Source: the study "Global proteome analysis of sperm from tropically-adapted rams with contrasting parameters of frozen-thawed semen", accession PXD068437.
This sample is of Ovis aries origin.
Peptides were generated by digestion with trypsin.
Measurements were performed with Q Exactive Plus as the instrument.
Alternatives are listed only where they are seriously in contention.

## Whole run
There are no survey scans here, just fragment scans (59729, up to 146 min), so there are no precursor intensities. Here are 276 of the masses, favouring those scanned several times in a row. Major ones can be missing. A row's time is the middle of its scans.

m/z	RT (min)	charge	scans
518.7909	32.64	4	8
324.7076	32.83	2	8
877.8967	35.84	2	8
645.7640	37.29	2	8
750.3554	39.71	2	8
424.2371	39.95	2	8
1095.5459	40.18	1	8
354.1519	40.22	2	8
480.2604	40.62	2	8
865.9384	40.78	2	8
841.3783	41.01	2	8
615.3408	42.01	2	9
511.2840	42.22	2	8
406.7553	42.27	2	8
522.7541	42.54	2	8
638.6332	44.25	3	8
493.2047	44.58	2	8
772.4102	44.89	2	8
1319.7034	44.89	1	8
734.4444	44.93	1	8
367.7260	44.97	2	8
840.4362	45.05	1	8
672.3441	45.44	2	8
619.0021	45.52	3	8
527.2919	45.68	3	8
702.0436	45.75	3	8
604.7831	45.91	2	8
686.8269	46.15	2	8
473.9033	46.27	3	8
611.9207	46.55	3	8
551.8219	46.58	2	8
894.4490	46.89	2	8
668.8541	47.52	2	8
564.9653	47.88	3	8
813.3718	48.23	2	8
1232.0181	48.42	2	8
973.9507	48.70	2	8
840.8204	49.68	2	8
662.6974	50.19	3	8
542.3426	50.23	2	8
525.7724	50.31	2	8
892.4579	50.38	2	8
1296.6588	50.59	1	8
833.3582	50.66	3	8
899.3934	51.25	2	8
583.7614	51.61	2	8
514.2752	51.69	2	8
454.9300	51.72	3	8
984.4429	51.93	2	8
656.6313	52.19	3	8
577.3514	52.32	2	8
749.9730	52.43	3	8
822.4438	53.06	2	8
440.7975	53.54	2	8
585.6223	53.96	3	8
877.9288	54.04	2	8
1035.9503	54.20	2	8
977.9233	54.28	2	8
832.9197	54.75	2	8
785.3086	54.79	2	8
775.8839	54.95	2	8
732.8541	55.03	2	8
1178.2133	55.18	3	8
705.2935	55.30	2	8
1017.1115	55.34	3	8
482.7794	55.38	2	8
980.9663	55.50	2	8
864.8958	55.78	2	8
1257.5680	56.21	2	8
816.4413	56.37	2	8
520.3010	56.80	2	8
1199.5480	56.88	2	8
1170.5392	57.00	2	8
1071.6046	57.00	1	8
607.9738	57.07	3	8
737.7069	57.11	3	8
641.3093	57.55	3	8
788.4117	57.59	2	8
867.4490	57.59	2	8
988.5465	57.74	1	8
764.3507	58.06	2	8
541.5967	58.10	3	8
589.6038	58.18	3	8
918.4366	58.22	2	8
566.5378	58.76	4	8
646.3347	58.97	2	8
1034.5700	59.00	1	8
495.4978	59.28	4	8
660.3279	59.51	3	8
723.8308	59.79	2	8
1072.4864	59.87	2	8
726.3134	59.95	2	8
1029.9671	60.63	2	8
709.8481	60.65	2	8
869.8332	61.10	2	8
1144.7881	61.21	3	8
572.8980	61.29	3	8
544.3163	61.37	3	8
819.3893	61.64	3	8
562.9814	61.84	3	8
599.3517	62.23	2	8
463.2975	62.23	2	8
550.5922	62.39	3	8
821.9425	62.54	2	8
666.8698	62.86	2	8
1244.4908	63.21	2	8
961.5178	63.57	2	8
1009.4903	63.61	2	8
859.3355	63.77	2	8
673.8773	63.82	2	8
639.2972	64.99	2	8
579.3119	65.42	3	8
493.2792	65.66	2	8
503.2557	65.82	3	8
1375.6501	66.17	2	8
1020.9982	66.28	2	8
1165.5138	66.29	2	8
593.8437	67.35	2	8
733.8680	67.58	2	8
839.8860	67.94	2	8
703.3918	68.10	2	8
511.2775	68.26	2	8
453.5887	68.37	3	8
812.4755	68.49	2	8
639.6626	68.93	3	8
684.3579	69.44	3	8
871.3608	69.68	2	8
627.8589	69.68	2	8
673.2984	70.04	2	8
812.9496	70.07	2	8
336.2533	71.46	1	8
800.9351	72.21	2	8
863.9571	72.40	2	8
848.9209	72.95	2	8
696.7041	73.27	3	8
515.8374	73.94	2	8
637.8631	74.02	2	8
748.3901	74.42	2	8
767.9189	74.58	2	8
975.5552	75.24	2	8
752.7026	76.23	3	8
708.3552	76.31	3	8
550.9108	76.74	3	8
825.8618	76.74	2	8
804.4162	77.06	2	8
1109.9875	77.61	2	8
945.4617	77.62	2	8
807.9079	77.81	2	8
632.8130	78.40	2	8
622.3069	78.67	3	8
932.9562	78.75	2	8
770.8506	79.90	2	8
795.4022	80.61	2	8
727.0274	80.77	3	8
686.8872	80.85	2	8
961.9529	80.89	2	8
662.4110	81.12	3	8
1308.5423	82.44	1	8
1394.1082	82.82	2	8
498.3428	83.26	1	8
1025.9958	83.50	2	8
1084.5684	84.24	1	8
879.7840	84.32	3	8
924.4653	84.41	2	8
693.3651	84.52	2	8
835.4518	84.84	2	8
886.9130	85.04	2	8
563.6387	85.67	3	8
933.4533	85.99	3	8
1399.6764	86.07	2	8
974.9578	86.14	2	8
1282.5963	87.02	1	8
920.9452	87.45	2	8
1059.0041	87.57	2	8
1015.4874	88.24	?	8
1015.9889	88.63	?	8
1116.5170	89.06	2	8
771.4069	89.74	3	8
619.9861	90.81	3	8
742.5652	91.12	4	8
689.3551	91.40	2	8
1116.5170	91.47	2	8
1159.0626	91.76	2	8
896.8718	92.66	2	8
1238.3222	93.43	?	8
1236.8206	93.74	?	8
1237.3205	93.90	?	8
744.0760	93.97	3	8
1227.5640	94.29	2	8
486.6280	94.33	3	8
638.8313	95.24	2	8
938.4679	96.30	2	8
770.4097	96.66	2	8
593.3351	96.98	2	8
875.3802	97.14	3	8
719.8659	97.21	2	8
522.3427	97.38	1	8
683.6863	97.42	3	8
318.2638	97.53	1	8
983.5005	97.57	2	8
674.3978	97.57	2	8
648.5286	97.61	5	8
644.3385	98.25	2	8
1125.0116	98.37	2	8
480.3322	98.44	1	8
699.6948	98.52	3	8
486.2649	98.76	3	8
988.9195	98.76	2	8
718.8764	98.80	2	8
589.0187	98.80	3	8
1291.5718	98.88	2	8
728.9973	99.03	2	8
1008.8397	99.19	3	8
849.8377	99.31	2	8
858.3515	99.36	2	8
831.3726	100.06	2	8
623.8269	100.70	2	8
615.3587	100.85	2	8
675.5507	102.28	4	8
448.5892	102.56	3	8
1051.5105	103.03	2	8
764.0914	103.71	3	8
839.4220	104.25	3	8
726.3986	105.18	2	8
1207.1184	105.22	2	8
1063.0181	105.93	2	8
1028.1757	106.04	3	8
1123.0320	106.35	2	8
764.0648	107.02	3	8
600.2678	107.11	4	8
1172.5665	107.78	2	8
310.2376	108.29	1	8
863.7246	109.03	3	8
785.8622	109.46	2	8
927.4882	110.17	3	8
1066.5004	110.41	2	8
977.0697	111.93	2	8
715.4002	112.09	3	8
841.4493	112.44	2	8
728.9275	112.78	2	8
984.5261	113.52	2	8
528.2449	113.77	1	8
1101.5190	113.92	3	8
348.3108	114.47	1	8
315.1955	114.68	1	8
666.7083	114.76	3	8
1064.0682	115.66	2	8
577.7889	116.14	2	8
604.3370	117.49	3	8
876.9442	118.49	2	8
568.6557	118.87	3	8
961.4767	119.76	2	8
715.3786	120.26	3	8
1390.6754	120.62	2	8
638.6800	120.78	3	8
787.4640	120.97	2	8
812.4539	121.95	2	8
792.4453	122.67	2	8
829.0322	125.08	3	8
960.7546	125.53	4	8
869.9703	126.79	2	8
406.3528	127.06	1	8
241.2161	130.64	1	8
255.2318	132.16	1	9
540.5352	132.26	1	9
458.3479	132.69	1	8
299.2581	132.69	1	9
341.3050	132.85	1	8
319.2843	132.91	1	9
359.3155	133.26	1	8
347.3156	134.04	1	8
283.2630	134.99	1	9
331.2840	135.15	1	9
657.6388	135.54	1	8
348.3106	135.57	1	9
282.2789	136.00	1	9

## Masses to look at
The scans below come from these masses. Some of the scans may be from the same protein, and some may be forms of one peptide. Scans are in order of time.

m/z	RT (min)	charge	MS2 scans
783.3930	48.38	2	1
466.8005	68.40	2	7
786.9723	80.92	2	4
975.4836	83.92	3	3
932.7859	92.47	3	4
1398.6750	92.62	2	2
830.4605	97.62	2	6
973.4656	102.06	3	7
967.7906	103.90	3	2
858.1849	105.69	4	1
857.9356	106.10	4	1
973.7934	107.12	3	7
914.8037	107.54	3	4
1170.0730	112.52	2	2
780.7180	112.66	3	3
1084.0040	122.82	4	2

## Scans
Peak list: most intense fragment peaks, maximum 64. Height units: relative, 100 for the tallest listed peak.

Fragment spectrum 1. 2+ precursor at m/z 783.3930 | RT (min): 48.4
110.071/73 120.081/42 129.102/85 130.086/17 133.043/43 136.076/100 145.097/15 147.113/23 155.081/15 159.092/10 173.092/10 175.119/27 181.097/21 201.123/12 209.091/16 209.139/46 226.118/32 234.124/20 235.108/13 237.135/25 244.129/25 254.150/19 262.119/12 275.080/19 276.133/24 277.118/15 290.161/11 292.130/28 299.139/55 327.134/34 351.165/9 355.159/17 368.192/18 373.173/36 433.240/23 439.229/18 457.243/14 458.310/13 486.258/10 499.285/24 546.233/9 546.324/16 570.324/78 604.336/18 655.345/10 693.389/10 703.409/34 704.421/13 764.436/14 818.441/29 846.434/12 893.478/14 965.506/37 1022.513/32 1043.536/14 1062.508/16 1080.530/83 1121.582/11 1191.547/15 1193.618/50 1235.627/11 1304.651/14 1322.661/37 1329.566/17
Putative IDs:
1. DKEIDFDVTQSLR | near certain
Peak labels:
Imm-F: 120.08
y1: 175.12
b2-H2O: 226.12
b2: 244.13
b3-H2O: 355.16
b3: 373.17
b4: 486.26
y5: 604.34
y6: 703.41
y7: 818.44
y8: 965.51
y9: 1080.53
b10: 1191.55
y10: 1193.62
y11-H2O: 1304.65
y11: 1322.66
Probably mixed in: TAC(cam)NVEEAFINTAK [z=2] - y1 147.11, b2 173.09, y4 433.24, b5 546.23, y5 546.32, y6 693.39, y7 764.44, y8 893.48, y9 1022.51, y10 1121.58, y11 1235.63

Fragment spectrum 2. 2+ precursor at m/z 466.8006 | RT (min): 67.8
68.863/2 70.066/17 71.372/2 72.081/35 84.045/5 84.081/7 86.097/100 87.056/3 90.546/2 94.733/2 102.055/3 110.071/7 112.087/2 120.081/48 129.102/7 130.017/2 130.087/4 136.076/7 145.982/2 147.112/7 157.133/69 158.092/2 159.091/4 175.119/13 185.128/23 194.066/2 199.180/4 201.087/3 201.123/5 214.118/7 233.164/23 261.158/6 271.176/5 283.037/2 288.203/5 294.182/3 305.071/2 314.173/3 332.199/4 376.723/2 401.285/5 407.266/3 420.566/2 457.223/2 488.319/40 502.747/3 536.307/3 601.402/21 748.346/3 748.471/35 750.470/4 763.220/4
Putative IDs:
1. AIFISLLR | near certain
Peak labels:
Imm-L/I: 86.10
Imm-R-NH3: 112.09
Imm-F: 120.08
a2: 157.13
y1-NH3: 158.09
y1: 175.12
b2: 185.13
internal IS: 201.12
internal IF-CO: 233.16
internal IF: 261.16
y2-NH3: 271.18
y2: 288.20
b3: 332.20
y3: 401.29
y4: 488.32
y5: 601.40
y6: 748.47

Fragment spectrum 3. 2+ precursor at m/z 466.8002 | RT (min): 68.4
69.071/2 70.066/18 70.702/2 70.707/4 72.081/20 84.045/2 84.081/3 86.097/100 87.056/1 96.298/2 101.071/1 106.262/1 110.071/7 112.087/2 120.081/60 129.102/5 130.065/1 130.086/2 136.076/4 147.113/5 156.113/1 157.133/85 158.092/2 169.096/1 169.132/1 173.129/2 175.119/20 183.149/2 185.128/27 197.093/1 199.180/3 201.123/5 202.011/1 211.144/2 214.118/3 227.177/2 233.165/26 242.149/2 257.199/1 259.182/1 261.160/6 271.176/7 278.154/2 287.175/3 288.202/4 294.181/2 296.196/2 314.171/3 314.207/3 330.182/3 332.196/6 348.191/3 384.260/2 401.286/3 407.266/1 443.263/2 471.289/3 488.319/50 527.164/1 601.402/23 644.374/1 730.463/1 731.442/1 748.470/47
The same precursor as scan 2. Recurring here: that scan's b2, b3, y1, y2, y3, y4, y5 and y6.
Putative IDs:
1. AIFISLLR | near certain
Peak labels:
Imm-L/I: 86.10
Imm-R-NH3: 112.09
Imm-F: 120.08
a2: 157.13
y1-NH3: 158.09
internal IS-CO: 173.13
y1: 175.12
b2: 185.13
internal LL-CO: 199.18
internal IS: 201.12
internal LL: 227.18
internal IF-CO: 233.17
internal IF: 261.16
y2-NH3: 271.18
y2: 288.20
internal ISL-H2O: 296.20
internal ISL: 314.21
internal FIS-H2O: 330.18
b3: 332.20
internal FIS: 348.19
y3-NH3: 384.26
y3: 401.29
y4-NH3: 471.29
y4: 488.32
y5: 601.40
y6-H2O: 730.46
y6-NH3: 731.44
y6: 748.47

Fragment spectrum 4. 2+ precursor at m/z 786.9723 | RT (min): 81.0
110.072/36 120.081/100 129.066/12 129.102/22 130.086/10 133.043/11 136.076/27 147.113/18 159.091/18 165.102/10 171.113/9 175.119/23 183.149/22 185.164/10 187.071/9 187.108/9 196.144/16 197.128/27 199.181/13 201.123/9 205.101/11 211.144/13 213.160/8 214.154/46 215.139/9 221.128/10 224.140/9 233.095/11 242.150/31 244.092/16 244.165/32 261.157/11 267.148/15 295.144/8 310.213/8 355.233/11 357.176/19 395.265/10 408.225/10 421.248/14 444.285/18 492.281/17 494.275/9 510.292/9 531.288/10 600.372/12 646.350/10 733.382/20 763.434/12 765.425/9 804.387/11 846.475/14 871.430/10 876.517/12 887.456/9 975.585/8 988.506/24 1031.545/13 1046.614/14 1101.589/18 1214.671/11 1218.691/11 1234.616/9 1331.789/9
Putative IDs:
1. QILTAAVLYGVSLPK | near certain
Peak labels:
y1-H2O: 129.10
y1-NH3: 130.09
Imm-Y: 136.08
y1: 147.11
a2: 214.15
b2-H2O: 224.14
b2: 242.15
y2: 244.17
b3: 355.23
y4: 444.29
b5-NH3: 510.29
y6: 600.37
y7: 763.43
y8: 876.52
y9: 975.59
y10: 1046.61
y12: 1218.69
y13: 1331.79

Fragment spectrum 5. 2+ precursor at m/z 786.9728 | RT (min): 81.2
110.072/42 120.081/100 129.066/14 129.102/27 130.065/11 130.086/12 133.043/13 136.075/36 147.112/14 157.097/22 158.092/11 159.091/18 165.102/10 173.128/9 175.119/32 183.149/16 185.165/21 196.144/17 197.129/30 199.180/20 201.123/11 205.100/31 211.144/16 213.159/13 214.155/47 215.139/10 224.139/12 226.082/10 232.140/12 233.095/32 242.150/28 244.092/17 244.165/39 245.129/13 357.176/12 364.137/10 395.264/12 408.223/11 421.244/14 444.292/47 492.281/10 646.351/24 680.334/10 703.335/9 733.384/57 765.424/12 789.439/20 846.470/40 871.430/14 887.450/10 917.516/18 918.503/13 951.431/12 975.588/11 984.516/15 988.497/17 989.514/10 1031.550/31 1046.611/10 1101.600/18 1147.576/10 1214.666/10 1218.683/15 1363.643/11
Same precursor as scan 4 and at about the same time. Shared peaks include that scan's b2, y1, y2 and y9.
Putative IDs:
1. QILTAAVLYGVSLPK | very likely
Peak labels:
y1-H2O: 129.10
y1-NH3: 130.09
Imm-Y: 136.08
y1: 147.11
a2: 214.16
b2-H2O: 224.14
b2: 242.15
y2: 244.17
y9: 975.59
Probably mixed in: TMMAC(cam)GGSIQTSVNALSSDVLGR [z=3] - y1 175.12, y2 232.14, b2 233.10, b3 364.14, y4 444.29, y6 646.35, y7 733.38, y8 846.47, y10 1031.55

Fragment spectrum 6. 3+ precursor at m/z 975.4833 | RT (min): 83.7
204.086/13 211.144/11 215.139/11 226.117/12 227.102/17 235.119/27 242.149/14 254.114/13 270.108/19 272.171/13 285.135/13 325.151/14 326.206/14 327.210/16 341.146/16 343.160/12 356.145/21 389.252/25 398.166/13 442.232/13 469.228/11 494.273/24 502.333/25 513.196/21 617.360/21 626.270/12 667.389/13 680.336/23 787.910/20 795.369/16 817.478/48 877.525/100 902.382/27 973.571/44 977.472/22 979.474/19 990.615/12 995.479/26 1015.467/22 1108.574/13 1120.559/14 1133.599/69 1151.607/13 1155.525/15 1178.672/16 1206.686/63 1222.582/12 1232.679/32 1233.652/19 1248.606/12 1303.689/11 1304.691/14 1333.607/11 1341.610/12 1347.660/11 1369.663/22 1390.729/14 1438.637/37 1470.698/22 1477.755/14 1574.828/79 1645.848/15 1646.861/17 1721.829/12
Putative IDs:
1. GPDQDIEFIYTAPSSAVC(cam)GVSLDIGGKK | near certain
Peak labels:
b3: 270.11
internal PDQ: 341.15
internal APSS: 343.16
y4: 389.25
b4: 398.17
internal PSSAV: 442.23
y5: 502.33
b5: 513.20
y6: 617.36
b6: 626.27
y16++: 787.91
y8: 817.48
b8: 902.38
y10: 973.57
b9: 1015.47
y11: 1133.60
y12: 1232.68
y13: 1303.69
y13 isotope: 1304.69
b12-NH3: 1333.61
y14: 1390.73
y15: 1477.76
y16: 1574.83
y17: 1645.85
y17 isotope: 1646.86

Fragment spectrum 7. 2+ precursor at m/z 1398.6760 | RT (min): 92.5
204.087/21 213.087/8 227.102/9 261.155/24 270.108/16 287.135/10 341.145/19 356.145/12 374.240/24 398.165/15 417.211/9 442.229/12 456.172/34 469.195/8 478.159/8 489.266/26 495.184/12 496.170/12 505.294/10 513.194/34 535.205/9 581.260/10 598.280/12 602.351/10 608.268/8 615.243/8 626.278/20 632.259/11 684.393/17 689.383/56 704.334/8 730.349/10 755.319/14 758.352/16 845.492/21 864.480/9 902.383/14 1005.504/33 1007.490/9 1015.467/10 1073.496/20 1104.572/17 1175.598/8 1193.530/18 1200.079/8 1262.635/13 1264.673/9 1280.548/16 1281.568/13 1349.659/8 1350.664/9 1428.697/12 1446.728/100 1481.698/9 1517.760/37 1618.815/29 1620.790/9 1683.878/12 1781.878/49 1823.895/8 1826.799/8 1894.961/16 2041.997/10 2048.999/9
Against scan 6, this peptide measures about 128.09 Da lighter. Shared peaks include that scan's b3, b4, b5, b6, b8 and b9. Moved by the same mass: scan 6's y4 to 261.16 (y3 here), y5 to 374.24 (y4 here), y6 to 489.27 (y5 here), y8 to 689.38 (y7 here), y11 to 1005.50 (y10 here).
Putative IDs:
1. GPDQDIEFIYTAPSSAVC(cam)GVSLDIGGK | near certain
Peak labels:
internal PD: 213.09
y3: 261.16
b3: 270.11
internal PDQ: 341.15
y4: 374.24
b4: 398.17
internal PSSAV: 442.23
internal PDQD: 456.17
y5: 489.27
b5-H2O: 495.18
b5-NH3: 496.17
b5: 513.19
a6: 598.28
y6: 602.35
b6-H2O: 608.27
b6: 626.28
y7: 689.38
b7: 755.32
b8: 902.38
y10: 1005.50
b9: 1015.47
y11: 1104.57
y12: 1175.60
y23++: 1200.08
y13: 1262.64
y14: 1349.66
y14 isotope: 1350.66
y15-H2O: 1428.70
y15: 1446.73
y16: 1517.76
y17: 1618.82
y18: 1781.88
y19: 1894.96
y20: 2042.00

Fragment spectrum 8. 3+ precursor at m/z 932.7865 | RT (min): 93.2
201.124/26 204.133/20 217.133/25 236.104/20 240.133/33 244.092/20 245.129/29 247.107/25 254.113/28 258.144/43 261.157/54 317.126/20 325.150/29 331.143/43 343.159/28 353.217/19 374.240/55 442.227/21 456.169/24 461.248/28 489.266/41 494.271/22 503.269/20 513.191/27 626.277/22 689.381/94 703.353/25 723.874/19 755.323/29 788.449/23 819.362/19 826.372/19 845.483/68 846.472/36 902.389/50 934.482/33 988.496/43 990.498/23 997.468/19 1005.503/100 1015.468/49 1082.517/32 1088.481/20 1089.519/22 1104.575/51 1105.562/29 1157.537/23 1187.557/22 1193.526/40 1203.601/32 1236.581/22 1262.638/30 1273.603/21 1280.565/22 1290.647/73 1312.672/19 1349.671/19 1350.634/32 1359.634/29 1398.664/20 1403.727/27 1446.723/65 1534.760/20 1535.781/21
Same neutral mass as scan 7, at another charge. The peaks in common include that scan's y4, y5, y7, y10, y11, y13, y14 and y15.
Putative IDs:
1. GPDQDIEFIYTAPSSAVC(cam)GVSLDIGGK | near certain
Peak labels:
internal SL: 201.12
y2: 204.13
internal SAV-H2O: 240.13
internal DQ: 244.09
internal SAV: 258.14
y3: 261.16
internal VC(cam)G: 317.13
internal AVC(cam): 331.14
internal APSS: 343.16
y4: 374.24
internal PSSAV: 442.23
internal PDQD: 456.17
y5: 489.27
b5: 513.19
b6: 626.28
y7: 689.38
y15++: 723.87
b7: 755.32
y8: 788.45
y9: 845.48
b8: 902.39
b9-H2O: 997.47
y10: 1005.50
b9: 1015.47
y11: 1104.58
y13: 1262.64
y14: 1349.67
b12: 1350.63
precursor++: 1398.66
y15: 1446.72

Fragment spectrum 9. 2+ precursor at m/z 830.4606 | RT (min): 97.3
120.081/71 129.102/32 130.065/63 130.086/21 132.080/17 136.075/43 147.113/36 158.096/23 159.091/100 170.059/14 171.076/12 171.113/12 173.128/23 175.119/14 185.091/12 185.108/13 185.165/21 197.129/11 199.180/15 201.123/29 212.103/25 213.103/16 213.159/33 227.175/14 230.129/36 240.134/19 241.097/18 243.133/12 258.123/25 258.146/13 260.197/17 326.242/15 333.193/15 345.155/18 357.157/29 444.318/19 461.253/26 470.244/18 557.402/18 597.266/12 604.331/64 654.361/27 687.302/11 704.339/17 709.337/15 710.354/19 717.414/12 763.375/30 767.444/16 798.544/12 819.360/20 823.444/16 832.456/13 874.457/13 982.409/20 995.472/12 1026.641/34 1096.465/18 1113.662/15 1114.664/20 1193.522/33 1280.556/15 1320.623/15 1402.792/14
Putative IDs:
1. WASTTSPMQILAIIK | near certain
Peak labels:
y1-H2O: 129.10
y1-NH3: 130.09
y1: 147.11
Imm-W: 159.09
a2: 230.13
b2: 258.12
y2: 260.20
b3: 345.16
internal PMQ: 357.16
y4: 444.32
internal PMQI: 470.24
y5: 557.40
internal PMQILA: 654.36
y7: 798.54
y9: 1026.64
y10: 1113.66
y10 isotope: 1114.66
y13: 1402.79

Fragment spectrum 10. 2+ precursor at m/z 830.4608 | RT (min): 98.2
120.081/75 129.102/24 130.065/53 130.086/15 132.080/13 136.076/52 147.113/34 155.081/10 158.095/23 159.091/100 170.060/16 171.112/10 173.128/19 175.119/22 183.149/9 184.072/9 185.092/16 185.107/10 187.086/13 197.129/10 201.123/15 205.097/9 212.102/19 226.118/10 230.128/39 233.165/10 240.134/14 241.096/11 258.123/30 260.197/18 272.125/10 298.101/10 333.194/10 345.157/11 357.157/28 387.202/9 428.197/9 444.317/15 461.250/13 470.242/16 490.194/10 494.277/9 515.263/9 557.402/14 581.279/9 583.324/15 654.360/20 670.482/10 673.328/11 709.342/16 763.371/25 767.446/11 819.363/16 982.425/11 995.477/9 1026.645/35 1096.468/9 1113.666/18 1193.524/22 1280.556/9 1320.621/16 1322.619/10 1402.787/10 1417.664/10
The same precursor as scan 9. The peaks in common include that scan's b3, y1, y2, y4, y5, y9, y10 and y13.
Putative IDs:
1. WASTTSPMQILAIIK | near certain
Peak labels:
y1-H2O: 129.10
y1-NH3: 130.09
y1: 147.11
Imm-W: 159.09
a2: 230.13
b2: 258.12
y2: 260.20
b3: 345.16
internal PMQ: 357.16
b4-H2O: 428.20
y4: 444.32
internal PMQI: 470.24
y5: 557.40
internal PMQIL: 583.32
internal PMQILA: 654.36
y6: 670.48
y9: 1026.65
y10: 1113.67
y13: 1402.79

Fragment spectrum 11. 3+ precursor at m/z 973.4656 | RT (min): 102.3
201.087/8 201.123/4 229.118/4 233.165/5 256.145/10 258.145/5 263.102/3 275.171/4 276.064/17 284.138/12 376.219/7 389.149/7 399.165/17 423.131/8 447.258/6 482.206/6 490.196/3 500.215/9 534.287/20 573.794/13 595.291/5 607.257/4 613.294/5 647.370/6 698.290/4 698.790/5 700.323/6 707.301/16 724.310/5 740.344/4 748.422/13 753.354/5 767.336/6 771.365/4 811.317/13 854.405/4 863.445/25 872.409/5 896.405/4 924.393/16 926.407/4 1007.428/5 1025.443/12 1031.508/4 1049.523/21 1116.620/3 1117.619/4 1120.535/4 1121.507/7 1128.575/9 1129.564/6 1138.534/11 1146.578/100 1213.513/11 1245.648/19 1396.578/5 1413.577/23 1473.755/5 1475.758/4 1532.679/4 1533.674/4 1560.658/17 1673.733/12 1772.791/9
Putative IDs:
1. AEGNGNMHITLC(cam)DFIVPWDTLSATQK | near certain
Peak labels:
b2: 201.09
internal LS: 201.12
internal PW-CO: 256.15
y2-NH3: 258.15
internal DF: 263.10
y2: 275.17
internal C(cam)D: 276.06
internal PW: 284.14
y3: 376.22
internal LC(cam)D: 389.15
internal PWD: 399.17
internal C(cam)DF: 423.13
y4: 447.26
internal TLC(cam)D: 490.20
internal PWDT: 500.22
y5: 534.29
y10++: 573.79
internal PWDTL: 613.29
y6: 647.37
b13-H2O++: 698.29
b13-NH3++: 698.79
b13++: 707.30
y7: 748.42
b8: 811.32
y8: 863.45
a9: 896.41
b9: 924.39
b10-H2O: 1007.43
b10: 1025.44
y9-H2O: 1031.51
y9: 1049.52
b11-H2O: 1120.54
b11-NH3: 1121.51
y10-H2O: 1128.58
y10-NH3: 1129.56
b11: 1138.53
y10: 1146.58
y11: 1245.65
b13-NH3: 1396.58
b13: 1413.58
b14: 1560.66
b15: 1673.73
b16: 1772.79

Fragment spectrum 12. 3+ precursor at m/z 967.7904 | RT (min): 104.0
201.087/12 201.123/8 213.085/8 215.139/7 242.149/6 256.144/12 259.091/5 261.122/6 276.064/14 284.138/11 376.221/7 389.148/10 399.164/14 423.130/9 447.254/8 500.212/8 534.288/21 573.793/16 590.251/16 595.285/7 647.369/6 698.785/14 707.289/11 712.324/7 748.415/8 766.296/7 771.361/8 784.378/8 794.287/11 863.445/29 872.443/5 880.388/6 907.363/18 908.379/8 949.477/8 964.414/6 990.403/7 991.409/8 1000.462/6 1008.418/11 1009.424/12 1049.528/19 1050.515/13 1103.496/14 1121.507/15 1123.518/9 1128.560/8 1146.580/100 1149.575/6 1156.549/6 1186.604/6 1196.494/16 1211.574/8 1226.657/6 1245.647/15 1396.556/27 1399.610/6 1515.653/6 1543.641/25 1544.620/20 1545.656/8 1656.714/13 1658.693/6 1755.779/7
Putative IDs:
1. AEGN(-nh3)GNMHITLC(cam)DFIVPWDTLSATQK | long shot
2. AEGNGN(-nh3)MHITLC(cam)DFIVPWDTLSATQK | long shot
Peak labels under the best match:
b2: 201.09
internal LS: 201.12
internal IT: 215.14
internal PW-CO: 256.14
internal C(cam)D: 276.06
internal PW: 284.14
y3: 376.22
internal LC(cam)D: 389.15
internal PWD: 399.16
internal C(cam)DF: 423.13
y4: 447.25
internal PWDT: 500.21
y5: 534.29
y10++: 573.79
y6: 647.37
b13++: 698.79
y7: 748.42
a8: 766.30
b8: 794.29
y8: 863.45
b9: 907.36
b10-H2O: 990.40
b10-H2O isotope: 991.41
b10: 1008.42
b10 isotope: 1009.42
y9: 1049.53
b11-H2O: 1103.50
b11: 1121.51
y10-H2O: 1128.56
y10: 1146.58
y11: 1245.65
b13: 1396.56
b14: 1543.64
b15: 1656.71
b16: 1755.78

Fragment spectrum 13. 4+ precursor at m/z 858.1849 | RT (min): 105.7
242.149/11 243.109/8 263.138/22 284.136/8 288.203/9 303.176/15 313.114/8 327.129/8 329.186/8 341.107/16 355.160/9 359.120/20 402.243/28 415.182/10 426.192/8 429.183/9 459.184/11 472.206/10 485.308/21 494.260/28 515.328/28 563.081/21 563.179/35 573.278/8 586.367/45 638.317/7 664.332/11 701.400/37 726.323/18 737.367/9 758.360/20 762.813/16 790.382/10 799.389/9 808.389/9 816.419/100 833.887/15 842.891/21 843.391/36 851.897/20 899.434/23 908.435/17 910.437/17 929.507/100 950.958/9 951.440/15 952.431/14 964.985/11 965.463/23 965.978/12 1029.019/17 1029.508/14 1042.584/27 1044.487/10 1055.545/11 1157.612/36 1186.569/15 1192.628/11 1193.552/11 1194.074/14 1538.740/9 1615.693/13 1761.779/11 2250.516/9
Putative IDs:
1. EDNISKEDIYGHLTSIIQNTDILDDAIVQR via the M+1 peak | near certain
Peak labels:
internal IQ: 242.15
internal QN: 243.11
y2: 303.18
b3-H2O: 341.11
b3: 359.12
y3: 402.24
internal LDDA: 415.18
internal QNTD: 459.18
b4: 472.21
y4: 515.33
y5: 586.37
y6: 701.40
y7-NH3: 799.39
b14++: 808.39
y7: 816.42
b15-H2O++: 842.89
b15-NH3++: 843.39
b15++: 851.90
b16-H2O++: 899.43
b16++: 908.44
y8: 929.51
b17++: 964.99
b18++: 1029.02
y9: 1042.58
b9: 1044.49
y10: 1157.61
b21++: 1194.07

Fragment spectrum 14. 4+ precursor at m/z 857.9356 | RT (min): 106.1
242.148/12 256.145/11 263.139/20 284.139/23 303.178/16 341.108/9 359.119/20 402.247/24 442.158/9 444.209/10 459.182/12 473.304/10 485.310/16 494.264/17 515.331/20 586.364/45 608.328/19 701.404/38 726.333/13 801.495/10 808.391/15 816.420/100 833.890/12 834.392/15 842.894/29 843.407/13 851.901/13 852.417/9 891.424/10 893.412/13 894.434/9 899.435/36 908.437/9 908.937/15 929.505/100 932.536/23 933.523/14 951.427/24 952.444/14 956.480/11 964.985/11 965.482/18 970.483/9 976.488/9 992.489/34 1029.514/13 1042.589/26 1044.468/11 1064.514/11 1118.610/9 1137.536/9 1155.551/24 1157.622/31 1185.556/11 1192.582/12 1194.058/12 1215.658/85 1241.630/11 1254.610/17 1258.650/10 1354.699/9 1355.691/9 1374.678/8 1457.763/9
Putative IDs:
1. EDNISKEDIYGHLTSIIQNTDILDDAIVQR | near certain
Peak labels:
internal IQ: 242.15
y2: 303.18
b3-H2O: 341.11
b3: 359.12
y3: 402.25
internal NTDI: 444.21
internal QNTD: 459.18
y4: 515.33
y5: 586.36
y6: 701.40
b14++: 808.39
y7: 816.42
b15-H2O++: 842.89
b15++: 851.90
b16-H2O++: 899.44
b16++: 908.44
b16++ isotope: 908.94
y8: 929.51
b17-NH3++: 956.48
b17++: 964.99
b17++ isotope: 965.48
y9: 1042.59
b9: 1044.47
y10: 1157.62
b21-NH3++: 1185.56
b21++: 1194.06
y11-NH3: 1241.63
y11: 1258.65
y12-H2O: 1354.70
y12-NH3: 1355.69
Probably mixed in: EKLC(cam)SFQVYVVPWMNTINLVK [z=3] - b8 992.49, y9 1118.61, b9 1155.55, y10 1215.66, b10 1254.61

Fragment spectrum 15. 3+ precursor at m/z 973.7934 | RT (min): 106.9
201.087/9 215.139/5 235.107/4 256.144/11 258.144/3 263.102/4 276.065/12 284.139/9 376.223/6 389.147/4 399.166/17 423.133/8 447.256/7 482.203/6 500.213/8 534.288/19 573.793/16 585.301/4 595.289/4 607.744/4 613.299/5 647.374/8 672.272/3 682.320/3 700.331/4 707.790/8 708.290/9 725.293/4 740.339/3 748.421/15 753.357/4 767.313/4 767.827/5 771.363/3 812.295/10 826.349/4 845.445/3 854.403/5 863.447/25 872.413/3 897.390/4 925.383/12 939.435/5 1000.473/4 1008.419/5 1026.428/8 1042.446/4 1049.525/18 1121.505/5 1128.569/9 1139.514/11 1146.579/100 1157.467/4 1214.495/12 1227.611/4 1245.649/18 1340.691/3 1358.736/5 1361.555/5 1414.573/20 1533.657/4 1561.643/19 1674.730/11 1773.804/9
Against scan 11, this peptide measures about 0.98 Da heavier. Recurring here: scan 11's y5, y6, y7, y8, y9, y10, y10++ and y11. Shifted by that mass: that scan's b8 to 812.30, b9 to 925.38, b10 to 1026.43, b11 to 1139.51, b13 to 1414.57.
Putative IDs:
1. AEGN(deam)GNMHITLC(cam)DFIVPWDTLSATQK | likely
2. AEGNGN(deam)MHITLC(cam)DFIVPWDTLSATQK | long shot
Peak labels under the best match:
b2: 201.09
internal IT: 215.14
internal DF-CO: 235.11
internal PW-CO: 256.14
y2-NH3: 258.14
internal DF: 263.10
internal C(cam)D: 276.07
internal PW: 284.14
y3: 376.22
internal LC(cam)D: 389.15
internal PWD: 399.17
internal C(cam)DF: 423.13
y4: 447.26
internal PWDT: 500.21
y5: 534.29
y10++: 573.79
internal PWDTL: 613.30
y6: 647.37
internal PWDTLS: 700.33
b13++: 707.79
b13++ isotope: 708.29
y7: 748.42
b8: 812.30
y8-H2O: 845.45
y8: 863.45
a9: 897.39
b9: 925.38
b10-H2O: 1008.42
b10: 1026.43
y9: 1049.53
b11-H2O: 1121.51
y10-H2O: 1128.57
b11: 1139.51
y10: 1146.58
y11: 1245.65
y12: 1358.74
b13: 1414.57
b14: 1561.64
b15: 1674.73
b16: 1773.80

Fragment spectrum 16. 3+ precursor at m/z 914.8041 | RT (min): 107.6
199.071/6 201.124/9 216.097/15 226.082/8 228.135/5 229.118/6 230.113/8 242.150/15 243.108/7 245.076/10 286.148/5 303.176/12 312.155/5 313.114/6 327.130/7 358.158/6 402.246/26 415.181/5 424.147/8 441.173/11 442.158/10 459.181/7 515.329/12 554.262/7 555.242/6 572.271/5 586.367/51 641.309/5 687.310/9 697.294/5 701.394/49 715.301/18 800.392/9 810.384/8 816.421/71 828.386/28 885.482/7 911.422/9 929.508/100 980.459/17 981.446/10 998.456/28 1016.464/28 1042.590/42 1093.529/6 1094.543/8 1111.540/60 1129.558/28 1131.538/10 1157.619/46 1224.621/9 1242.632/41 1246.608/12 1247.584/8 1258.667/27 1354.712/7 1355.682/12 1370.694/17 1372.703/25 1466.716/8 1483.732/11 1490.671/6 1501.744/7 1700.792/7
Compared with scan 14, this peptide measures about 686.32 Da lighter. Recurring here: scan 14's y4, y5, y6, y7, y8, y9, y10 and y11.
Putative IDs:
1. EDIYGHLTSIIQNTDILDDAIVQR | near certain
Peak labels:
internal SI: 201.12
internal NT: 216.10
internal VQ: 228.14
internal DI: 229.12
internal IQ: 242.15
internal QN: 243.11
b2: 245.08
y2-NH3: 286.15
y2: 303.18
b3: 358.16
y3: 402.25
internal LDDA: 415.18
internal QNTD: 459.18
y4: 515.33
y5: 586.37
a6: 687.31
b6-H2O: 697.29
y6: 701.39
b6: 715.30
a7: 800.39
b7-H2O: 810.38
y7: 816.42
b7: 828.39
b8-H2O: 911.42
y8: 929.51
b9-H2O: 998.46
b9: 1016.46
y9: 1042.59
b10-H2O: 1111.54
b10: 1129.56
y10: 1157.62
b11-H2O: 1224.62
b11: 1242.63
y11: 1258.67
y12-H2O: 1354.71
y12-NH3: 1355.68
b12: 1370.69
y12: 1372.70
b13-H2O: 1466.72
y13-NH3: 1483.73
b15: 1700.79

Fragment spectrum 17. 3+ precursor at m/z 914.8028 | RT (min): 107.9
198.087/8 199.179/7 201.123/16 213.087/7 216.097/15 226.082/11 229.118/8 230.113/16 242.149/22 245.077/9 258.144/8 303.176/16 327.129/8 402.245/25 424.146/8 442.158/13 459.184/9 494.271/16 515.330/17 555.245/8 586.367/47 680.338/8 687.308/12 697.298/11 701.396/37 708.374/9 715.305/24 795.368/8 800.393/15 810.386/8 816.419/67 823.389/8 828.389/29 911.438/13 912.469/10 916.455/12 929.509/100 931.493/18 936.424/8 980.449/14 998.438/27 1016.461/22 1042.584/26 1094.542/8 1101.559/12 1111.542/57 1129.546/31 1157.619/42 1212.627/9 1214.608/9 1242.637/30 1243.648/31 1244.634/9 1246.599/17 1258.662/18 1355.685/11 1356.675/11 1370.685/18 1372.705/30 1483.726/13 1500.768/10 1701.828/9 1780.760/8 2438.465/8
Same precursor as scan 16 and at about the same time. The peaks in common include that scan's y5, y6, y7, y8, y9, y10, y11 and y12.
Putative IDs:
1. EDIYGHLTSIIQNTDILDDAIVQR | near certain
Peak labels:
internal NT-H2O: 198.09
internal SI: 201.12
internal NT: 216.10
internal DI: 229.12
internal IQ: 242.15
b2: 245.08
y2: 303.18
y3: 402.25
internal QNTD: 459.18
y4: 515.33
y5: 586.37
a6: 687.31
b6-H2O: 697.30
y6: 701.40
b6: 715.31
a7: 800.39
b7-H2O: 810.39
y7: 816.42
b7: 828.39
b8-H2O: 911.44
y8-NH3: 912.47
y8: 929.51
b9: 1016.46
y9: 1042.58
a10: 1101.56
b10-H2O: 1111.54
b10: 1129.55
y10: 1157.62
b11: 1242.64
b11 isotope: 1243.65
y11: 1258.66
y12-NH3: 1355.69
b12: 1370.69
y12: 1372.71
y13-NH3: 1483.73
y13: 1500.77

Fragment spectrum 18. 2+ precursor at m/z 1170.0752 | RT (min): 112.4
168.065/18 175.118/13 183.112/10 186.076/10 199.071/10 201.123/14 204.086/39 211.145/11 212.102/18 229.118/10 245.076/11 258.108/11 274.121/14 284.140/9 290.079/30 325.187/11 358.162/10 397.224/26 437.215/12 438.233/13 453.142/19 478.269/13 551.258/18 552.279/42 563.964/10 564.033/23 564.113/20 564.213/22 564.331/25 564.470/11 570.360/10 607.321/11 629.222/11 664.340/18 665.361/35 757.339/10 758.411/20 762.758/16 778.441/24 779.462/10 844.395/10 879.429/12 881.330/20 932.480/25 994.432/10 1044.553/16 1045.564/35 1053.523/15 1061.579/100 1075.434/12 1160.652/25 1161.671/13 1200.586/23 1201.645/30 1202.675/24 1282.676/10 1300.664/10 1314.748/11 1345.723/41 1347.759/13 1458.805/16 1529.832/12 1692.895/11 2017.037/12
Putative IDs:
1. EDLC(cam)EYALGQVPWLLNQYK | near certain
Peak labels:
b2: 245.08
internal QVP: 325.19
b3: 358.16
internal PWL: 397.22
y3: 438.23
internal C(cam)EY: 453.14
y4: 552.28
b5-H2O: 629.22
y5: 665.36
y6: 778.44
b7: 881.33
b8: 994.43
y8-NH3: 1044.55
y8: 1061.58
y9: 1160.65
y11: 1345.72
y12: 1458.81
y13: 1529.83
y14: 1692.90

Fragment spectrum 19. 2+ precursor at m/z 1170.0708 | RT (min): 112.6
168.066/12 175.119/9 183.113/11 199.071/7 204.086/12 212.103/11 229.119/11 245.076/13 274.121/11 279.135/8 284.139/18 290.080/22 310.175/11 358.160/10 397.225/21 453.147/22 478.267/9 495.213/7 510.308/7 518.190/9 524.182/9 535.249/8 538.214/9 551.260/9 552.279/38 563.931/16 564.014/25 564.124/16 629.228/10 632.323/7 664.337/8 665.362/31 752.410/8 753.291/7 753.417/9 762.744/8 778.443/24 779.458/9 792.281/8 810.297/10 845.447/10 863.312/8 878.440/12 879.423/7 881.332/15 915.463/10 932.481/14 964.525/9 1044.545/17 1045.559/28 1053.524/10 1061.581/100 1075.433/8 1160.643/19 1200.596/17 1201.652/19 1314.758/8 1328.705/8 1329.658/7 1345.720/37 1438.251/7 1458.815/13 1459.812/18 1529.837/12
The same precursor as scan 18 and at about the same time. Recurring here: scan 18's y4, y5, y6, y8, y9, y11, y12 and y13.
Putative IDs:
1. EDLC(cam)EYALGQVPWLLNQYK | near certain
Peak labels:
internal DL: 229.12
b2: 245.08
internal LC(cam): 274.12
internal PW: 284.14
internal C(cam)E: 290.08
y2: 310.18
b3: 358.16
internal PWL: 397.23
internal PWLL: 510.31
b4: 518.19
internal C(cam)EYA: 524.18
y4-NH3: 535.25
y4: 552.28
b5-H2O: 629.23
y5: 665.36
internal PWLLNQ: 752.41
y6: 778.44
b6-H2O: 792.28
b6: 810.30
b7-H2O: 863.31
b7: 881.33
y7: 964.53
y8-NH3: 1044.55
y8: 1061.58
y9: 1160.64
y11-NH3: 1328.71
y11: 1345.72
y12: 1458.82
y12 isotope: 1459.81
y13: 1529.84

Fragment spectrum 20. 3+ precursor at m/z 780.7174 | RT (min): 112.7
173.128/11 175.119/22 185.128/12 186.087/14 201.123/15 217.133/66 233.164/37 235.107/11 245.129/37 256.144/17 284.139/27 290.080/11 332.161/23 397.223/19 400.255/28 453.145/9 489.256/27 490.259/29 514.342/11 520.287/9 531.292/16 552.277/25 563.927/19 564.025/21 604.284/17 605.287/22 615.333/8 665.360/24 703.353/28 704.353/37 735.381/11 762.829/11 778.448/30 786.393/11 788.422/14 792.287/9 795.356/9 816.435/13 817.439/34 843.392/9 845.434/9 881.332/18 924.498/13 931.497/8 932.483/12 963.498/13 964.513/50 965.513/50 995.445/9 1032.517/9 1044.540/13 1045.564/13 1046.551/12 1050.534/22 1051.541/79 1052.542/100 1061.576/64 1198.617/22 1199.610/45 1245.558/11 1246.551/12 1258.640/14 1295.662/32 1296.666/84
Putative IDs:
1. EDLC(cam)EYALGQVPWLLNQYK via the M+1 peak | very likely
Peak labels:
y8++: 531.29
y4: 552.28
y5: 665.36
y6: 778.45
b6-H2O: 792.29
b7: 881.33
y8-NH3: 1044.54
y8: 1061.58

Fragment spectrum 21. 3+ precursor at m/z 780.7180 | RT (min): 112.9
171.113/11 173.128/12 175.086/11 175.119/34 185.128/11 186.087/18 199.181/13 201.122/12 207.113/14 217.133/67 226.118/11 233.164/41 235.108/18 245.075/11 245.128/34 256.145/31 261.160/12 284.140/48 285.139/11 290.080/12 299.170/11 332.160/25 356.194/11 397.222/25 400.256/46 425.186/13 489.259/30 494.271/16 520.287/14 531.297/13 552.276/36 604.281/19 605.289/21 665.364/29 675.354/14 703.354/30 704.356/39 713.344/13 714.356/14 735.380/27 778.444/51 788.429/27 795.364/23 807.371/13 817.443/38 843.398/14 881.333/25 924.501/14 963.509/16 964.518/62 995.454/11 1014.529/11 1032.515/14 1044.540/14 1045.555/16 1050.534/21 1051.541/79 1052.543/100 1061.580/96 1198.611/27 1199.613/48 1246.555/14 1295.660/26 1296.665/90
Putative IDs:
1. EDLC(cam)EYALGQVPWLLNQYK via the M+1 peak | very likely
Peak labels:
b2: 245.08
y8++: 531.30
y4: 552.28
y5: 665.36
y6: 778.44
b7: 881.33
y7: 964.52
y8-NH3: 1044.54
y8: 1061.58

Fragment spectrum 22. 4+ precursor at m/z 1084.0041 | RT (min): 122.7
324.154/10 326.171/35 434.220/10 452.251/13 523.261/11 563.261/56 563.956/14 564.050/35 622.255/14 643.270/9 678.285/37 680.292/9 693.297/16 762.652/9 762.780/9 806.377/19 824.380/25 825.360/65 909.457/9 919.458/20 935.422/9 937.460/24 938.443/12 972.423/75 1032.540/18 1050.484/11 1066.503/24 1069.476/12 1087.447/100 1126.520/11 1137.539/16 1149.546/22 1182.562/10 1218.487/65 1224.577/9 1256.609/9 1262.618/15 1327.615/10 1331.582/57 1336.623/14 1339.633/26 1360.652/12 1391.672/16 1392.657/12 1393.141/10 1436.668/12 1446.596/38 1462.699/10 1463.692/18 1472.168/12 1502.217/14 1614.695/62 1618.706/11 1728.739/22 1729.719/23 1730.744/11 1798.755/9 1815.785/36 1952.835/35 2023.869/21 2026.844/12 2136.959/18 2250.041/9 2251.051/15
Putative IDs:
1. VPEPPEKENEIEASNC(cam)FLILAHSNPADLMDFFDEQMR | near certain
Peak labels:
internal PEP: 324.15
b3: 326.17
y3: 434.22
internal PPEK: 452.25
y4: 563.26
y5: 678.29
y6: 825.36
y7: 972.42
y8: 1087.45
b10: 1149.55
b21-NH3++: 1182.56
y9: 1218.49
b11: 1262.62
y10: 1331.58
y34+++: 1336.62
b12: 1391.67
y23++: 1392.66
y11: 1446.60
b13: 1462.70
b13 isotope: 1463.69
y13: 1614.70
y14: 1728.74
y15-NH3: 1798.76
y15: 1815.79
y16: 1952.84
y17: 2023.87
y18: 2136.96
y19: 2250.04
y19 isotope: 2251.05

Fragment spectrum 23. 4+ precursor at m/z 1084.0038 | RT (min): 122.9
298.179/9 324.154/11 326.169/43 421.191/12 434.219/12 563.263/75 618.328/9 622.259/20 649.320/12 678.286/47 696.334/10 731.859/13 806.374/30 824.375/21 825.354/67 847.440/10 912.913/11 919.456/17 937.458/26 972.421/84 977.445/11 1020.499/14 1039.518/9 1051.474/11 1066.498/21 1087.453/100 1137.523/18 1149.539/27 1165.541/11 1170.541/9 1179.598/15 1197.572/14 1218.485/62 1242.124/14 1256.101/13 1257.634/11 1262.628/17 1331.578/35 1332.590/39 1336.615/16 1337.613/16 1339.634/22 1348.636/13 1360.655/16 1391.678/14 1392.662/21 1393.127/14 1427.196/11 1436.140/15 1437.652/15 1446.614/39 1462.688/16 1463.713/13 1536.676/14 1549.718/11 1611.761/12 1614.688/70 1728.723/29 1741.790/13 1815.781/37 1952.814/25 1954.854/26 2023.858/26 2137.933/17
The same precursor as scan 22 and at about the same time. Recurring here: that scan's y10, y11, y13, y14, y15, y16, y17 and y34+++.
Putative IDs:
1. VPEPPEKENEIEASNC(cam)FLILAHSNPADLMDFFDEQMR | near certain
Peak labels:
a3: 298.18
internal PEP: 324.15
b3: 326.17
internal C(cam)FL: 421.19
y3: 434.22
y4: 563.26
b6: 649.32
y5: 678.29
b12++: 696.33
b13++: 731.86
y6: 825.35
y7: 972.42
b17-NH3++: 977.45
b9: 1020.50
y8: 1087.45
b10: 1149.54
y9: 1218.49
b11: 1262.63
y10: 1331.58
y10 isotope: 1332.59
y34+++: 1336.62
b12: 1391.68
y24++: 1436.14
y11: 1446.61
b13: 1462.69
b14: 1549.72
y13: 1614.69
y14: 1728.72
y15: 1815.78
y16: 1952.81
y17: 2023.86

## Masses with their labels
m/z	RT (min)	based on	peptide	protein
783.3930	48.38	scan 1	DKEIDFDVTQSLR	MROH2B
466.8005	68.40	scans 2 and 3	AIFISLLR	MROH2B
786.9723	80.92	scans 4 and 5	QILTAAVLYGVSLPK	MROH2B
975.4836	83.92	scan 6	GPDQDIEFIYTAPSSAVC(cam)GVSLDIGGKK	Metalloproteinase inhibitor 2 (A0A6P9FRF3)
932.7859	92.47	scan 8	GPDQDIEFIYTAPSSAVC(cam)GVSLDIGGK	Metalloproteinase inhibitor 2 (A0A6P9FRF3)
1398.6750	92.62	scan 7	GPDQDIEFIYTAPSSAVC(cam)GVSLDIGGK	Metalloproteinase inhibitor 2 (A0A6P9FRF3)
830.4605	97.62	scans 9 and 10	WASTTSPMQILAIIK	MROH2B
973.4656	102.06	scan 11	AEGNGNMHITLC(cam)DFIVPWDTLSATQK	Metalloproteinase inhibitor 2 (A0A6P9FRF3)
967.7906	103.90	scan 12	AEGN(-nh3)GNMHITLC(cam)DFIVPWDTLSATQK (only a guess)	Metalloproteinase inhibitor 2 (A0A6P9FRF3), if the peptide is right
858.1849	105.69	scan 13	EDNISKEDIYGHLTSIIQNTDILDDAIVQR via the M+1 peak	MROH2B
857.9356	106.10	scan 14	EDNISKEDIYGHLTSIIQNTDILDDAIVQR	MROH2B
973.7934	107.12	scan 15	AEGN(deam)GNMHITLC(cam)DFIVPWDTLSATQK (site uncertain)	Metalloproteinase inhibitor 2 (A0A6P9FRF3)
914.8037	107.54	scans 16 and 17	EDIYGHLTSIIQNTDILDDAIVQR	MROH2B
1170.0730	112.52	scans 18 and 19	EDLC(cam)EYALGQVPWLLNQYK	MROH2B
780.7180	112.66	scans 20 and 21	EDLC(cam)EYALGQVPWLLNQYK via the M+1 peak	MROH2B
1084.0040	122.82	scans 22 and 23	VPEPPEKENEIEASNC(cam)FLILAHSNPADLMDFFDEQMR	MROH2B

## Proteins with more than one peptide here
- Scans 1, 2, 3, 4, 5, 9, 10, 13, 14, 16, 17, 18, 19, 20, 21, 22 and 23: 8 peptides of Maestro heat like repeat family member 2B (MROH2B, A0AC11B5U8). These scans cover residues 25-54, 197-211, 224-270, 275-282 and 287-323 of its 1586 residues.
- Scans 6, 7, 8, 11 and 15: 3 peptides of Metalloproteinase inhibitor 2 (JEQ12_002505, A0A6P9FRF3). These scans cover residues 81-108 and 116-141 of its 220 residues. Scan 12 may belong here too.